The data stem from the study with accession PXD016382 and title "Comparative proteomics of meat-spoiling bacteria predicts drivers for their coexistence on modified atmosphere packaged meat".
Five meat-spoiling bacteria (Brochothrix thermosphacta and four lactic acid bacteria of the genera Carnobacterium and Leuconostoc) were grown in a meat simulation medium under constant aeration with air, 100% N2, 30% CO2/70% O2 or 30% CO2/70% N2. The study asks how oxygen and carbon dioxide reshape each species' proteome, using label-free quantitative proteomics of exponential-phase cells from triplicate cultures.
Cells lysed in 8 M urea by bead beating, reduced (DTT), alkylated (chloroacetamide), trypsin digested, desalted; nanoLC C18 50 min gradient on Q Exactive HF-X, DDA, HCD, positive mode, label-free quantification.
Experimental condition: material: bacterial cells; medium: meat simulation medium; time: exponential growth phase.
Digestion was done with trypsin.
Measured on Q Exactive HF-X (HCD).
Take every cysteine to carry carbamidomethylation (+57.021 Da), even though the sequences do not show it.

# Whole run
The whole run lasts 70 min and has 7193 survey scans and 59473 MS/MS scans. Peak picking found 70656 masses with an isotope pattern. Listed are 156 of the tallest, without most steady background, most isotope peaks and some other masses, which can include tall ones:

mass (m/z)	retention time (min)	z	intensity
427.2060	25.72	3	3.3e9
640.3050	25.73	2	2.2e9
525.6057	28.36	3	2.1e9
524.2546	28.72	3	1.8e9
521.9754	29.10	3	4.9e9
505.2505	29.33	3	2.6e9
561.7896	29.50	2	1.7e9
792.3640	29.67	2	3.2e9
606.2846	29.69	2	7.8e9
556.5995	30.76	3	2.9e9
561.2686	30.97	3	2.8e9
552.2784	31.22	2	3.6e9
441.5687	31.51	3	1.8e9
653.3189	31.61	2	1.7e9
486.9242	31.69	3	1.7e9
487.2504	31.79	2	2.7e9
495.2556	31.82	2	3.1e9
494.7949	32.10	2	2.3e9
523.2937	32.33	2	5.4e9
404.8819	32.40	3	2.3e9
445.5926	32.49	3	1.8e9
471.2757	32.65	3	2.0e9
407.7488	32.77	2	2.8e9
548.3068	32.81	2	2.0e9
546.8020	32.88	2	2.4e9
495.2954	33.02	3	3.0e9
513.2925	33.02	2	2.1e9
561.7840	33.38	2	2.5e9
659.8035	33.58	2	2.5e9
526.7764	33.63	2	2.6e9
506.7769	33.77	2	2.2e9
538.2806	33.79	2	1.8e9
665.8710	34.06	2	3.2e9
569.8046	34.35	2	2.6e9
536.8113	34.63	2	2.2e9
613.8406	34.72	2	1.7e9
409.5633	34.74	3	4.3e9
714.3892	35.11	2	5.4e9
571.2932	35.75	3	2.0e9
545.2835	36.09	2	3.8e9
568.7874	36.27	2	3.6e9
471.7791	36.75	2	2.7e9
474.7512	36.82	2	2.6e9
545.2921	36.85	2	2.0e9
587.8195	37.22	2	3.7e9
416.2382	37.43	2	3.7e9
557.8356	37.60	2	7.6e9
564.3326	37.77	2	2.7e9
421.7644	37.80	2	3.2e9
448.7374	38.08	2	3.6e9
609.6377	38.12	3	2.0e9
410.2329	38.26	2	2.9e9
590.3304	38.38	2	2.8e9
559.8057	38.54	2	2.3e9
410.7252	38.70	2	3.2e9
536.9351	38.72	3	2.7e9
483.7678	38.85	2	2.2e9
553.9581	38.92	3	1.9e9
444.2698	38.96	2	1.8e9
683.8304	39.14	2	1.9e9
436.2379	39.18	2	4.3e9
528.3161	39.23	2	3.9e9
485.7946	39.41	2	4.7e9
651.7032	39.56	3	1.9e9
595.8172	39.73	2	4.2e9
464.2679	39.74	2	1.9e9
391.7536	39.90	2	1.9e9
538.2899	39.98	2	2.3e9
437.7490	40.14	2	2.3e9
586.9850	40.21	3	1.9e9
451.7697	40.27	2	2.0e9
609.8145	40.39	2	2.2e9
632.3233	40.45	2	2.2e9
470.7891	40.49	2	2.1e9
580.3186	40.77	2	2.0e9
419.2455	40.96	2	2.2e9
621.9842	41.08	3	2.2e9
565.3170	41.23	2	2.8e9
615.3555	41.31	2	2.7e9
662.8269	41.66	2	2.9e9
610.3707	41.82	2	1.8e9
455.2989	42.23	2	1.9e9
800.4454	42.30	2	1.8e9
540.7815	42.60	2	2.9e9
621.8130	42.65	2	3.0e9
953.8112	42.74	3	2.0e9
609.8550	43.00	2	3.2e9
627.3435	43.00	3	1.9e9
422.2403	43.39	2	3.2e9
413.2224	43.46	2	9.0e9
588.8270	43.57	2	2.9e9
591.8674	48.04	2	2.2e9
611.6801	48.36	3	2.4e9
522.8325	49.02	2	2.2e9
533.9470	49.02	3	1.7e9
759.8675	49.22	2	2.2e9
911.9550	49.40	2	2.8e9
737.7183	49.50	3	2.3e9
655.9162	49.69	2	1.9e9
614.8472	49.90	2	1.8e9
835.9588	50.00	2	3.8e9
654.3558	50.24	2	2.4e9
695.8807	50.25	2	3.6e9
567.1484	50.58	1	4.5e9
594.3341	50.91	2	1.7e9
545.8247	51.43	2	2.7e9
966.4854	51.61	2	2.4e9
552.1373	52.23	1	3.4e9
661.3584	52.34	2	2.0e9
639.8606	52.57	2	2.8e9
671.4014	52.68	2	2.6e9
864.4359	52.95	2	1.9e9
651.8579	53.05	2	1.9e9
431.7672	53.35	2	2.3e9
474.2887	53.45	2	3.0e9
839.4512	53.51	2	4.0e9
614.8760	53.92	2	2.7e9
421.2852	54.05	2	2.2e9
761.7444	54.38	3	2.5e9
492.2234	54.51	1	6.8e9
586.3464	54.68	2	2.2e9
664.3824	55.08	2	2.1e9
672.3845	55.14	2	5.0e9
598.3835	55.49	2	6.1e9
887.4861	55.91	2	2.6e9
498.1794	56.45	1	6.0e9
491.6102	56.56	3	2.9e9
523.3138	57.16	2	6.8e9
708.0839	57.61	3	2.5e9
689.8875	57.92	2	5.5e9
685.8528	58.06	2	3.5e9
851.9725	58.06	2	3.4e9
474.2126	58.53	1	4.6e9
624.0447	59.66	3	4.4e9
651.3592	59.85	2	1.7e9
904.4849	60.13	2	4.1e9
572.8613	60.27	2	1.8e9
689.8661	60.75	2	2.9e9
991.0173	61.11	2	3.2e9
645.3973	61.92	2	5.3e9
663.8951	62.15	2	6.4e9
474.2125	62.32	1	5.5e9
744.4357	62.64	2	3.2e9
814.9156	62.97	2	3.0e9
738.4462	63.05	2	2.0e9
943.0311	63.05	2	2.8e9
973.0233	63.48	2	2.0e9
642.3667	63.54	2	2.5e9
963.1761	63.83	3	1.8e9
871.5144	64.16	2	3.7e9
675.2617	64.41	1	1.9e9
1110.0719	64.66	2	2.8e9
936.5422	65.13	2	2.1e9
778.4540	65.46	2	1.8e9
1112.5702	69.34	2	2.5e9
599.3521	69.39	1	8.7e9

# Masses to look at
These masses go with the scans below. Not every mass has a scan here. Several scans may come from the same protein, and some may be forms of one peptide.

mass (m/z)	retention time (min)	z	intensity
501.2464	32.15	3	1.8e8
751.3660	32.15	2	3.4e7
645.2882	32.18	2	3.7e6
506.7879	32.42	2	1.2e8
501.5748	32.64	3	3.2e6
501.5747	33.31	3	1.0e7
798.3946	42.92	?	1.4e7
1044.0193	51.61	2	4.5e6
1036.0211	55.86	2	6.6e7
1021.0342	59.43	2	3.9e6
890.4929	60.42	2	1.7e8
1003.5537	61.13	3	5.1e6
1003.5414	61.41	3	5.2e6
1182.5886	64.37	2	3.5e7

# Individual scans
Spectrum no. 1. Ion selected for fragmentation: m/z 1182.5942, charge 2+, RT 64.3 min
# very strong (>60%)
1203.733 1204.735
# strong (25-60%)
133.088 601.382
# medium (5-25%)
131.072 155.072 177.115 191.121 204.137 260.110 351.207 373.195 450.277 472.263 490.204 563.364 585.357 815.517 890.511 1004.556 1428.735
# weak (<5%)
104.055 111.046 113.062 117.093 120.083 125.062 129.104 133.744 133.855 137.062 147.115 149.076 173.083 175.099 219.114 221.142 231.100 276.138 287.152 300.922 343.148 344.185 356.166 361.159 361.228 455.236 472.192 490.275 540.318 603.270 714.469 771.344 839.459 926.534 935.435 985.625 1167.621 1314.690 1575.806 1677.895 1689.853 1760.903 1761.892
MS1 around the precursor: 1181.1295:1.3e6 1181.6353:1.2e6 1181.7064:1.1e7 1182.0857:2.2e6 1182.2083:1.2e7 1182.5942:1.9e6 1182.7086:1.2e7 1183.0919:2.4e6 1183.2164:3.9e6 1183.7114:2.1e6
What each peak is: Imm-M at 104.055, Imm-F at 120.083, y1-H2O at 129.104, y1 at 147.115, y2 at 204.137, b2 at 260.110, b3-H2O at 343.148, int TEI at 344.185, y3 at 351.207, b3 at 361.159, y4 at 450.277, b4-H2O at 472.192, b4 at 490.204, y5 at 563.364, b7-NH3 at 771.344, y8 at 890.511, b8 at 935.435, y9 at 1004.556, y10 at 1167.621, y11 at 1314.690, y12 at 1428.735, y13 at 1575.806, y14 at 1689.853, y15 at 1760.903, y15 isotope at 1761.892
First choice: MQTEIANFNFYNPTEIVFGK selected as M+1, very high
Source protein: NADH-dependent alcohol dehydrogenase (CKN69_13090, A0A2R8A2I1)

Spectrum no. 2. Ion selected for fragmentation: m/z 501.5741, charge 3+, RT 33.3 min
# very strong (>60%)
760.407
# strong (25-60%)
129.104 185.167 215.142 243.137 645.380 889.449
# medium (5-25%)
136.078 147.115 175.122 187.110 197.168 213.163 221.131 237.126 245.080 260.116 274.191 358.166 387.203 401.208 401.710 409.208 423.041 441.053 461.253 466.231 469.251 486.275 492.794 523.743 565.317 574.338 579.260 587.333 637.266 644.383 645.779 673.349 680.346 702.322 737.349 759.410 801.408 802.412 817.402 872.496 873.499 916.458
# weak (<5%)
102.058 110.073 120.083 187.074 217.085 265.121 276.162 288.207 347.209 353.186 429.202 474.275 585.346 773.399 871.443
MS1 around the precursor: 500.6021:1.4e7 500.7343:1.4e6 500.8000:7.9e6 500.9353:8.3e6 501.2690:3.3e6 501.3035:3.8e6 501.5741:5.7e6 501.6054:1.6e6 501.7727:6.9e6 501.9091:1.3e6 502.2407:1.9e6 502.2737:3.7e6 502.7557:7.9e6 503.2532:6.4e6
What each peak is: Imm-H at 110.073, Imm-Y at 136.078, y1 at 175.122, a2 at 185.167, b2 at 213.163, y2 at 288.207, int IDE at 358.166, y6++ at 409.208, y7++ at 466.231, y8++ at 523.743, y4 at 565.317, y9-H2O++ at 579.260, y10-NH3++ at 637.266, y10++ at 645.779, y5 at 680.346, y11++ at 702.322, y6 at 817.402
First choice: VIDEN[+0.9840]NHDYNLR, high; else VIDENN[+0.9840]HDYNLR, very low
Source protein: NADH-dependent alcohol dehydrogenase (CKN69_13090, A0A2R8A2I1)

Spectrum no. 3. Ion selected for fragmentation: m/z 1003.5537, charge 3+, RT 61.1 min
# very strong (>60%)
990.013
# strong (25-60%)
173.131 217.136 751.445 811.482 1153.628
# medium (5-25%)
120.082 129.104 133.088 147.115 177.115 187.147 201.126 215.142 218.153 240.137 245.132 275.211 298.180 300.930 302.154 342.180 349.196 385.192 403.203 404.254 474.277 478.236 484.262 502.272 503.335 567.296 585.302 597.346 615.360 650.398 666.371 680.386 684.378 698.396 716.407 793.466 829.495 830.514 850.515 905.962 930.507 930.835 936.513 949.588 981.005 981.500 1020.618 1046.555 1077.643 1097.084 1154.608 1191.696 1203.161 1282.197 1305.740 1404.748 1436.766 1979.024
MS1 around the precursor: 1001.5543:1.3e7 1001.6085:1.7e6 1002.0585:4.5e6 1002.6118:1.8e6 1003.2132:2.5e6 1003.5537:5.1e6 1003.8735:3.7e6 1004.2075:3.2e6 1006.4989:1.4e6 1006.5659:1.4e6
What each peak is: Imm-F at 120.082, y1-H2O at 129.104, y1 at 147.115, a2 at 173.131, int LT-CO at 187.147, b2 at 201.126, int LT at 215.142, int PF-CO at 217.136, int PF at 245.132, y2 at 275.211, b3 at 298.180, int PFG at 302.154, int NGAV at 342.180, int PFGT at 403.203, y3 at 404.254, a5 at 474.277, b5-H2O at 484.262, b5 at 502.272, b6-H2O at 585.302, int PFGTVL at 615.360, y5 at 650.398, b7-H2O at 684.378, y6 at 751.445, y7 at 850.515, y17++ at 905.962, y8 at 949.588, y19-H2O++ at 981.005, y19-NH3++ at 981.500, y19++ at 990.013, y9 at 1020.618, y20++ at 1046.555, y10 at 1077.643, y21++ at 1097.084, y22++ at 1153.628, y11 at 1191.696, y23++ at 1203.161, y25++ at 1282.197, y12 at 1305.740, y13 at 1436.766, y19 at 1979.024
First choice: SLPFGTVLTLPATGSEMNNGAVVTFVEKK selected as M+1, very high
Source protein: NADH-dependent alcohol dehydrogenase (CKN69_13090, A0A2R8A2I1)

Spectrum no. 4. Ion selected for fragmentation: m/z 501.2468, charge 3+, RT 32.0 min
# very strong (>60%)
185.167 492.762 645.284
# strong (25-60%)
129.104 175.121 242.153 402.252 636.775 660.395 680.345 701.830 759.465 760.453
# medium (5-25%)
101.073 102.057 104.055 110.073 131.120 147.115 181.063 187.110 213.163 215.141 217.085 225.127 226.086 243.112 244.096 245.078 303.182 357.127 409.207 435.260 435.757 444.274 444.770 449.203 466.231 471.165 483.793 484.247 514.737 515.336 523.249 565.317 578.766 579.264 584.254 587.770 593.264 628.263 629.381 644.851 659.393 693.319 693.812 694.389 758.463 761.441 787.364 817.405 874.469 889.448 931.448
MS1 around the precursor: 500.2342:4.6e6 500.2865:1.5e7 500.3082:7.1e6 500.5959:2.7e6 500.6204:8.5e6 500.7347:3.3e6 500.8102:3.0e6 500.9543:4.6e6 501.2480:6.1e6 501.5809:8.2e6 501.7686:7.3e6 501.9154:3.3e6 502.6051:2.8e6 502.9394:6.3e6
Against scan 2, this peptide measures about 0.98 Da lighter. Recurring here: that scan's b2, y1, y4, y5, y6, y6++ and y7++. Moved by the same mass, divided by the ion's charge: that scan's y8++ to 523.249, y10++ to 645.284, y11++ to 701.830.
What each peak is: Imm-E at 102.057, Imm-H at 110.073, y1 at 175.121, a2 at 185.167, b2 at 213.163, int DE-CO at 217.085, int EN-H2O at 226.086, int EN at 244.096, int DE at 245.078, y3 at 402.252, y6++ at 409.207, y7++ at 466.231, y8-NH3++ at 514.737, y8++ at 523.249, y4 at 565.317, y9-H2O++ at 578.766, y9-NH3++ at 579.264, y9++ at 587.770, y10-NH3++ at 636.775, y10++ at 645.284, y5 at 680.345, y11-NH3++ at 693.319, y11++ at 701.830, y6 at 817.405, y7 at 931.448
First choice: VIDENNHDYNLR, very high
Source protein: NADH-dependent alcohol dehydrogenase (CKN69_13090, A0A2R8A2I1)

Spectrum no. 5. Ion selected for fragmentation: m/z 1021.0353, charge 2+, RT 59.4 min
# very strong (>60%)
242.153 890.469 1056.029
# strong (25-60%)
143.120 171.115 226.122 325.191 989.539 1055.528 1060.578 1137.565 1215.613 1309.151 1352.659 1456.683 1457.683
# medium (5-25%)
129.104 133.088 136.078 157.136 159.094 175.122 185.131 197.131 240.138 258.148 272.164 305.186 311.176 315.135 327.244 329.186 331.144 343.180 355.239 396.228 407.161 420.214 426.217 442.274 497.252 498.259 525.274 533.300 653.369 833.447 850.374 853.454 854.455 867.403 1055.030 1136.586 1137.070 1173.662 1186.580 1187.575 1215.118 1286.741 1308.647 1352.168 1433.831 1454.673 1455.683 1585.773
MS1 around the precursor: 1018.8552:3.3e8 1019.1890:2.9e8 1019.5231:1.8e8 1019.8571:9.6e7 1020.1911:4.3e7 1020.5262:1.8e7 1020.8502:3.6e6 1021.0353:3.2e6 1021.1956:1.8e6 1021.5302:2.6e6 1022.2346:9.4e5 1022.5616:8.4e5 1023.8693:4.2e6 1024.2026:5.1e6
What each peak is: y1-H2O at 129.104, Imm-Y at 136.078, y3 at 305.186, b3 at 315.135, int ENY at 407.161, y4 at 420.214, y5 at 533.300, y9 at 833.447, b7-NH3 at 850.374, y17-H2O++ at 854.455, b7 at 867.403, y10 at 890.469, y11 at 989.539, y12 at 1060.578, y13 at 1173.662, y14 at 1286.741, y15 at 1433.831
First choice: AENYEFLLAVGGGSVIDGTK selected as M+1, very high
Source protein: NADH-dependent alcohol dehydrogenase (CKN69_13090, A0A2R8A2I1)

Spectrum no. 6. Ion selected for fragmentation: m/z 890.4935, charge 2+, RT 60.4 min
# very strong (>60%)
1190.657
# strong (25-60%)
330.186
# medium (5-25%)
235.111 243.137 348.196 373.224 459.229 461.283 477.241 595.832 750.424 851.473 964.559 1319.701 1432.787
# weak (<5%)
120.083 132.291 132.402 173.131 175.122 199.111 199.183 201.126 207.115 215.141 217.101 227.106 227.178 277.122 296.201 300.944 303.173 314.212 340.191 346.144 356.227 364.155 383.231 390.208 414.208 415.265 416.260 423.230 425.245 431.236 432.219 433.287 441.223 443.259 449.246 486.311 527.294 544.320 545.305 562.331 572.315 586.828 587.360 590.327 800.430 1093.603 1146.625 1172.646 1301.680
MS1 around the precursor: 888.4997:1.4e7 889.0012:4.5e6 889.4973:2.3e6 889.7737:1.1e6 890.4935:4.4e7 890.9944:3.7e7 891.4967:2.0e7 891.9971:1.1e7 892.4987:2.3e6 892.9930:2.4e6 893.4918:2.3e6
What each peak is: Imm-F at 120.083, int SI-CO at 173.131, y1 at 175.122, int PT at 199.111, int IL-CO at 199.183, int SI at 201.126, a2 at 207.115, int LT at 215.141, b2-H2O at 217.101, int EP at 227.106, int IL at 227.178, b2 at 235.111, int LE at 243.137, int SIL-H2O at 296.201, int SIL at 314.212, b3-H2O at 330.186, int LEP at 340.191, b3 at 348.196, y3 at 373.224, a4 at 433.287, int SILE at 443.259, b4 at 461.283, y4 at 486.311, a5 at 562.331, b5-H2O at 572.315, y10-H2O++ at 586.828, y5 at 587.360, b5 at 590.327, y10++ at 595.832, y6 at 750.424, y7 at 851.473, y8 at 964.559, y9 at 1093.603, y10-H2O at 1172.646, y10 at 1190.657, y11-H2O at 1301.680, y11 at 1319.701, y12 at 1432.787
First choice: FSILEPELTYTLPTR, very high
Source protein: NADH-dependent alcohol dehydrogenase (CKN69_13090, A0A2R8A2I1)

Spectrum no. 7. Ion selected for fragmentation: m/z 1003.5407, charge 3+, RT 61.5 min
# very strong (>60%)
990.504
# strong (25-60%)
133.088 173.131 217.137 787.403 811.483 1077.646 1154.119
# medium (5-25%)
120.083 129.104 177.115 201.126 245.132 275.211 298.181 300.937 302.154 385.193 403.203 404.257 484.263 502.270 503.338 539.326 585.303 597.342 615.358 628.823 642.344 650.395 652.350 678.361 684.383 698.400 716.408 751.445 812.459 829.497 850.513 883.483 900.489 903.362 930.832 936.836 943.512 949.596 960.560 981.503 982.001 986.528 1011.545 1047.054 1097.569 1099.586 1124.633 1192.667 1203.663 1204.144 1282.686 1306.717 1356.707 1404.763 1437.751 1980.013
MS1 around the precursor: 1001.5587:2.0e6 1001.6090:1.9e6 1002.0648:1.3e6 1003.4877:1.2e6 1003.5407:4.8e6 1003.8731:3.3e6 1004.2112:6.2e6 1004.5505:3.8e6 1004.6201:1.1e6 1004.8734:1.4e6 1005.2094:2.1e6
What each peak is: Imm-F at 120.083, y1-H2O at 129.104, a2 at 173.131, b2 at 201.126, int PF-CO at 217.137, int PF at 245.132, y2 at 275.211, b3 at 298.181, int PFG at 302.154, int PFGT at 403.203, y3 at 404.257, b5-H2O at 484.263, b5 at 502.270, y10++ at 539.326, b6-H2O at 585.303, int PFGTVL at 615.358, y5 at 650.395, b7-H2O at 684.383, y6 at 751.445, y7 at 850.513, y27+++ at 936.836, y8 at 949.596, y19-H2O++ at 981.503, y19-NH3++ at 982.001, y19++ at 990.504, y20++ at 1047.054, y10 at 1077.646, y21++ at 1097.569, y22++ at 1154.119, y11 at 1192.667, y23++ at 1203.663, y25++ at 1282.686, y12 at 1306.717, y27++ at 1404.763, y13 at 1437.751, y19 at 1980.013
First choice: SLPFGTVLTLPATGSEMNN[+0.9840]GAVVTFVEKK, very high
Source protein: NADH-dependent alcohol dehydrogenase (CKN69_13090, A0A2R8A2I1)

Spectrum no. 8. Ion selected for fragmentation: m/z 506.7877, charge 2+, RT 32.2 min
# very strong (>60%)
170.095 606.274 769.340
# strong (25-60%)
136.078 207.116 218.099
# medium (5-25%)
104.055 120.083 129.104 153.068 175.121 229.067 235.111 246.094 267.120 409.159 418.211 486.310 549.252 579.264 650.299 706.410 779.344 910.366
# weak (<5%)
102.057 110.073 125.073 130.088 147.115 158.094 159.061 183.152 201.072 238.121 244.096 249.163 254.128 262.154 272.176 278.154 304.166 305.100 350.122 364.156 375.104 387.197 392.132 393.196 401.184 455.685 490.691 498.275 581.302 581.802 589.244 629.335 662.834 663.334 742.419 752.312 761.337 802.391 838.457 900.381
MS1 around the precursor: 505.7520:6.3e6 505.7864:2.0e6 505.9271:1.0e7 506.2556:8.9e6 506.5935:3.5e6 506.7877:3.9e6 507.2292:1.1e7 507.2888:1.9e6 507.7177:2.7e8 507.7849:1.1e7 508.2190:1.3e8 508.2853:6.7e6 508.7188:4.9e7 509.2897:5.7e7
What each peak is: y1-NH3 at 158.094, y1 at 175.121, b2-NH3 at 254.128, p-NH3++ at 498.275, y5 at 629.335, y6 at 742.419, b7 at 838.457
First choice: NRIPELDR, high
Source protein: NADH-dependent alcohol dehydrogenase (CKN69_13090, A0A2R8A2I1)

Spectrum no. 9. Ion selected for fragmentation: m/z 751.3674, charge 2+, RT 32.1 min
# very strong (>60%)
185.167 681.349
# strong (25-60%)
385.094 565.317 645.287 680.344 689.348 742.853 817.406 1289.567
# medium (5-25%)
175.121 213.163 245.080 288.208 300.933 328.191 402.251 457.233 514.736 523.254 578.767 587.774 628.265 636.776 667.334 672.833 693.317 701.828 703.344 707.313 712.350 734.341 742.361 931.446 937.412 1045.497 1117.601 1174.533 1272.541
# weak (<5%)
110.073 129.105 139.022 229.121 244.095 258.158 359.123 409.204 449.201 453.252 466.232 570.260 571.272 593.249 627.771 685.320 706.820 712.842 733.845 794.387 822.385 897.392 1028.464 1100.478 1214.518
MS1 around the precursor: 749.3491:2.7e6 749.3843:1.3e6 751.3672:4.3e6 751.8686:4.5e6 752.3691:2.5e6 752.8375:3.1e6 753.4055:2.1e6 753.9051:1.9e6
Same neutral mass as scan 4, at another charge and at about the same time. The peaks in common include that scan's y6, y6++, y7, y7++, y8++, y9++, y10++ and y11++.
What each peak is: Imm-H at 110.073, y1 at 175.121, a2 at 185.167, b2 at 213.163, int ID at 229.121, int EN at 244.095, int DE at 245.080, y2 at 288.208, b3 at 328.191, int DEN at 359.123, y3 at 402.251, y6++ at 409.204, b4 at 457.233, y7++ at 466.232, y8-NH3++ at 514.736, y8++ at 523.254, y4 at 565.317, b5 at 571.272, y9-H2O++ at 578.767, y9++ at 587.774, y10-NH3++ at 636.776, y10++ at 645.287, y5 at 680.344, b6 at 685.320, y11-NH3++ at 693.317, y11++ at 701.828, p-H2O++ at 742.361, p-NH3++ at 742.853, a7 at 794.387, y6 at 817.406, b7 at 822.385, y7 at 931.446, b8 at 937.412, y8-NH3 at 1028.464, y8 at 1045.497, b9 at 1100.478, y9 at 1174.533, b10 at 1214.518, y10-NH3 at 1272.541, y10 at 1289.567
First choice: VIDENNHDYNLR, very high
Source protein: NADH-dependent alcohol dehydrogenase (CKN69_13090, A0A2R8A2I1)

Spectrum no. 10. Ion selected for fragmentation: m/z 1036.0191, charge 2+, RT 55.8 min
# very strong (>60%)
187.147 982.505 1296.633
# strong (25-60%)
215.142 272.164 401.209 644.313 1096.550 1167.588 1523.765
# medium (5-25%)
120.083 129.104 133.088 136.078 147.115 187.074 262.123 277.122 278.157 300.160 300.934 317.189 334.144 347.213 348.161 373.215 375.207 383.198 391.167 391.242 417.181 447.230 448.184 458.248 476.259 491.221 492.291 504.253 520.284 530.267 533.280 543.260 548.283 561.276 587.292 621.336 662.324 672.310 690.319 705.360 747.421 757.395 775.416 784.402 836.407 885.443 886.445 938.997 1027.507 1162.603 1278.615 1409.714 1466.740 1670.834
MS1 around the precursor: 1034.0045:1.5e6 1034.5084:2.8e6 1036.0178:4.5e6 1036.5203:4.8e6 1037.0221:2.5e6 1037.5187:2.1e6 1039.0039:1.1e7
What each peak is: Imm-F at 120.083, y1-H2O at 129.104, Imm-Y at 136.078, y1 at 147.115, int GE at 187.074, a2 at 187.147, b2 at 215.142, int FGG at 262.123, b3 at 272.164, int EF at 277.122, y2 at 278.157, int IGE at 300.160, int GEF at 334.144, a4 at 373.215, int FGGI at 375.207, b4-H2O at 383.198, int GEFG at 391.167, y3 at 391.242, b4 at 401.209, int IGEF at 447.230, int PTYE at 491.221, y4 at 492.291, a5 at 520.284, b5-H2O at 530.267, b5 at 548.283, b6-H2O at 587.292, y5 at 621.336, b7-H2O at 644.313, b7 at 662.324, y12++ at 705.360, b8-H2O at 757.395, b8 at 775.416, y6 at 784.402, y7 at 885.443, b9-H2O at 886.445, y8 at 982.505, p-NH3++ at 1027.507, y9 at 1096.550, y10 at 1167.588, y11-H2O at 1278.615, y11 at 1296.633, y12 at 1409.714, y13 at 1466.740, y14 at 1523.765, y15 at 1670.834
First choice: TIGEFGGIEANPTYETLMK, very high
Source protein: NADH-dependent alcohol dehydrogenase (CKN69_13090, A0A2R8A2I1)

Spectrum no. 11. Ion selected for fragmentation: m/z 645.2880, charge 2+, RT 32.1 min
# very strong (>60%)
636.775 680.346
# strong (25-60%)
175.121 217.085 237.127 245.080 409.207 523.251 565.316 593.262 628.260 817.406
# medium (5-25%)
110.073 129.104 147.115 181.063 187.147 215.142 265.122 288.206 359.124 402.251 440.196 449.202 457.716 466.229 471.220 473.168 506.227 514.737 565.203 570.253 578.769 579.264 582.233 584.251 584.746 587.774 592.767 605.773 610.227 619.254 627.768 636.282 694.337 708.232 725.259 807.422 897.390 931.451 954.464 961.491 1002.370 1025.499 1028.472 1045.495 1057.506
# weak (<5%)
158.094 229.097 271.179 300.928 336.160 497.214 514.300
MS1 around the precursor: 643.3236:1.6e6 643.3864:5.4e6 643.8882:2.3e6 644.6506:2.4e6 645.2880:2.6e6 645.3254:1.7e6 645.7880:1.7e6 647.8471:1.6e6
Against scan 4, the neutral mass is about 212.16 Da lighter. The two peak together, so the shorter may have broken off the longer in the ion source. The peaks in common include that scan's y4, y5, y6, y6++, y7, y7++, y8++ and y9++.
What each peak is: Imm-H at 110.073, y1-NH3 at 158.094, y1 at 175.121, a2 at 217.085, int NN at 229.097, b2 at 245.080, y2-NH3 at 271.179, y2 at 288.206, b3 at 359.124, y3 at 402.251, y6++ at 409.207, y7-NH3++ at 457.716, y7++ at 466.229, b4 at 473.168, y8-NH3++ at 514.737, y8++ at 523.251, y4 at 565.316, y9-H2O++ at 578.769, y9-NH3++ at 579.264, a5 at 582.233, y9++ at 587.774, b5 at 610.227, p-H2O++ at 636.282, p-NH3++ at 636.775, y5 at 680.346, b6-NH3 at 708.232, b6 at 725.259, y6 at 817.406, y7 at 931.451, b8 at 1002.370, y8-NH3 at 1028.472, y8 at 1045.495
First choice: DENNHDYNLR, very high
Source protein: NADH-dependent alcohol dehydrogenase (CKN69_13090, A0A2R8A2I1)

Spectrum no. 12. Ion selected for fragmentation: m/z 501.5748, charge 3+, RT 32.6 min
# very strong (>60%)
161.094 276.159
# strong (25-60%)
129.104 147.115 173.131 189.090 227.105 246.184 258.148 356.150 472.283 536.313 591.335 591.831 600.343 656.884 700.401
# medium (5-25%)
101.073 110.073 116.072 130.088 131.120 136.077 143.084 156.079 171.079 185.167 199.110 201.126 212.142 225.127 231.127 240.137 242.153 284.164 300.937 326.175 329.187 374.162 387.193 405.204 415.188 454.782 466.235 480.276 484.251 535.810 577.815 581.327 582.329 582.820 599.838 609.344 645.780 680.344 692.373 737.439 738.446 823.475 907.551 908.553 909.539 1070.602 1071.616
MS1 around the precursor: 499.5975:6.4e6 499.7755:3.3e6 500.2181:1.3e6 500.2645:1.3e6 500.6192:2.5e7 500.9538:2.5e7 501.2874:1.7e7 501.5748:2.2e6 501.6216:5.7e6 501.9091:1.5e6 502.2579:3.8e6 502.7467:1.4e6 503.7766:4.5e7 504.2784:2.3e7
What each peak is: Imm-H at 110.073, Imm-Y at 136.077, a2 at 185.167, y10++ at 645.780, y5 at 680.344
First choice: VIDEN[+0.9840]NHDYNLR, very low; else VIDENN[+0.9840]HDYNLR, very low
Source protein: NADH-dependent alcohol dehydrogenase (CKN69_13090, A0A2R8A2I1), if the peptide is right

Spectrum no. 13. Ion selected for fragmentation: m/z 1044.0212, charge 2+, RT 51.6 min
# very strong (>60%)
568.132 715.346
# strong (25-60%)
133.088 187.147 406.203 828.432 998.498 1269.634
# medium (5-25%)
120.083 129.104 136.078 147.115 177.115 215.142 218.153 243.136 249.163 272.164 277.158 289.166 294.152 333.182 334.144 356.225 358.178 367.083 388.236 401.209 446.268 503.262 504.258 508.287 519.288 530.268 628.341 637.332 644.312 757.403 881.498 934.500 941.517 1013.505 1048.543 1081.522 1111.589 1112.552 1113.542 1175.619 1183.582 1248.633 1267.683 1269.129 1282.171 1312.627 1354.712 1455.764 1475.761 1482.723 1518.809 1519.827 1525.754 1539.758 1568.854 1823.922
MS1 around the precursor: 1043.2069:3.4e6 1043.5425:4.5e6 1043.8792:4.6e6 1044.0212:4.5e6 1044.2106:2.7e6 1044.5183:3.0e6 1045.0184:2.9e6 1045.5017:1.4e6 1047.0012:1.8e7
Relative to scan 10, this peptide measures about 16.00 Da heavier. Shared peaks include scan 10's b2, b3, b4 and y1. Moved by the same mass: that scan's y4 to 508.287, y5 to 637.332, y8 to 998.498, y9 to 1112.552, y10 to 1183.582.
What each peak is: Imm-F at 120.083, y1-H2O at 129.104, Imm-Y at 136.078, y1 at 147.115, a2 at 187.147, b2 at 215.142, b3 at 272.164, y2 at 294.152, int GEF at 334.144, b4 at 401.209, y4 at 508.287, b5-H2O at 530.268, y5 at 637.332, b7-H2O at 644.312, b8-H2O at 757.403, y8-CH4SO at 934.500, y8 at 998.498, y9-CH4SO at 1048.543, y9 at 1112.552, y10 at 1183.582, y11-CH4SO at 1248.633, b13-H2O at 1269.634, y11 at 1312.627, y14-CH4SO at 1475.761, y13 at 1482.723, y14 at 1539.758
First choice: TIGEFGGIEANPTYETLM[+15.9949]K, very high
Source protein: NADH-dependent alcohol dehydrogenase (CKN69_13090, A0A2R8A2I1)

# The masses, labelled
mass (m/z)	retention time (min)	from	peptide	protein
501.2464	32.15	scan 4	VIDENNHDYNLR	NADH-dependent alcohol dehydrogenase (A0A2R8A2I1)
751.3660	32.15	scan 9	VIDENNHDYNLR	NADH-dependent alcohol dehydrogenase (A0A2R8A2I1)
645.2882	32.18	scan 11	DENNHDYNLR	NADH-dependent alcohol dehydrogenase (A0A2R8A2I1)
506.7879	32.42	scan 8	NRIPELDR	NADH-dependent alcohol dehydrogenase (A0A2R8A2I1)
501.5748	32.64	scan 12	VIDEN[+0.9840]NHDYNLR (only a guess)	NADH-dependent alcohol dehydrogenase (A0A2R8A2I1), if the peptide is right
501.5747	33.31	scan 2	VIDEN[+0.9840]NHDYNLR (site uncertain)	NADH-dependent alcohol dehydrogenase (A0A2R8A2I1)
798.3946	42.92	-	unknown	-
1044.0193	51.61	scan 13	TIGEFGGIEANPTYETLM[+15.9949]K	NADH-dependent alcohol dehydrogenase (A0A2R8A2I1)
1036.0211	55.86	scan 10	TIGEFGGIEANPTYETLMK	NADH-dependent alcohol dehydrogenase (A0A2R8A2I1)
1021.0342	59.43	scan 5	AENYEFLLAVGGGSVIDGTK selected as M+1	NADH-dependent alcohol dehydrogenase (A0A2R8A2I1)
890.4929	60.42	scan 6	FSILEPELTYTLPTR	NADH-dependent alcohol dehydrogenase (A0A2R8A2I1)
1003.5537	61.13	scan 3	SLPFGTVLTLPATGSEMNNGAVVTFVEKK selected as M+1	NADH-dependent alcohol dehydrogenase (A0A2R8A2I1)
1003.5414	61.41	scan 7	SLPFGTVLTLPATGSEMNN[+0.9840]GAVVTFVEKK	NADH-dependent alcohol dehydrogenase (A0A2R8A2I1)
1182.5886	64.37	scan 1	MQTEIANFNFYNPTEIVFGK selected as M+1	NADH-dependent alcohol dehydrogenase (A0A2R8A2I1)

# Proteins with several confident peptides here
- Scans 1, 2, 3, 4, 5, 6, 7, 8, 9, 10, 11 and 13: 8 peptides of NADH-dependent alcohol dehydrogenase (CKN69_13090, A0A2R8A2I1). These scans cover residues 1-28, 62-80, 87-106, 135-163, 177-191 and 236-247 of its 393 residues. Scan 12 may belong here too.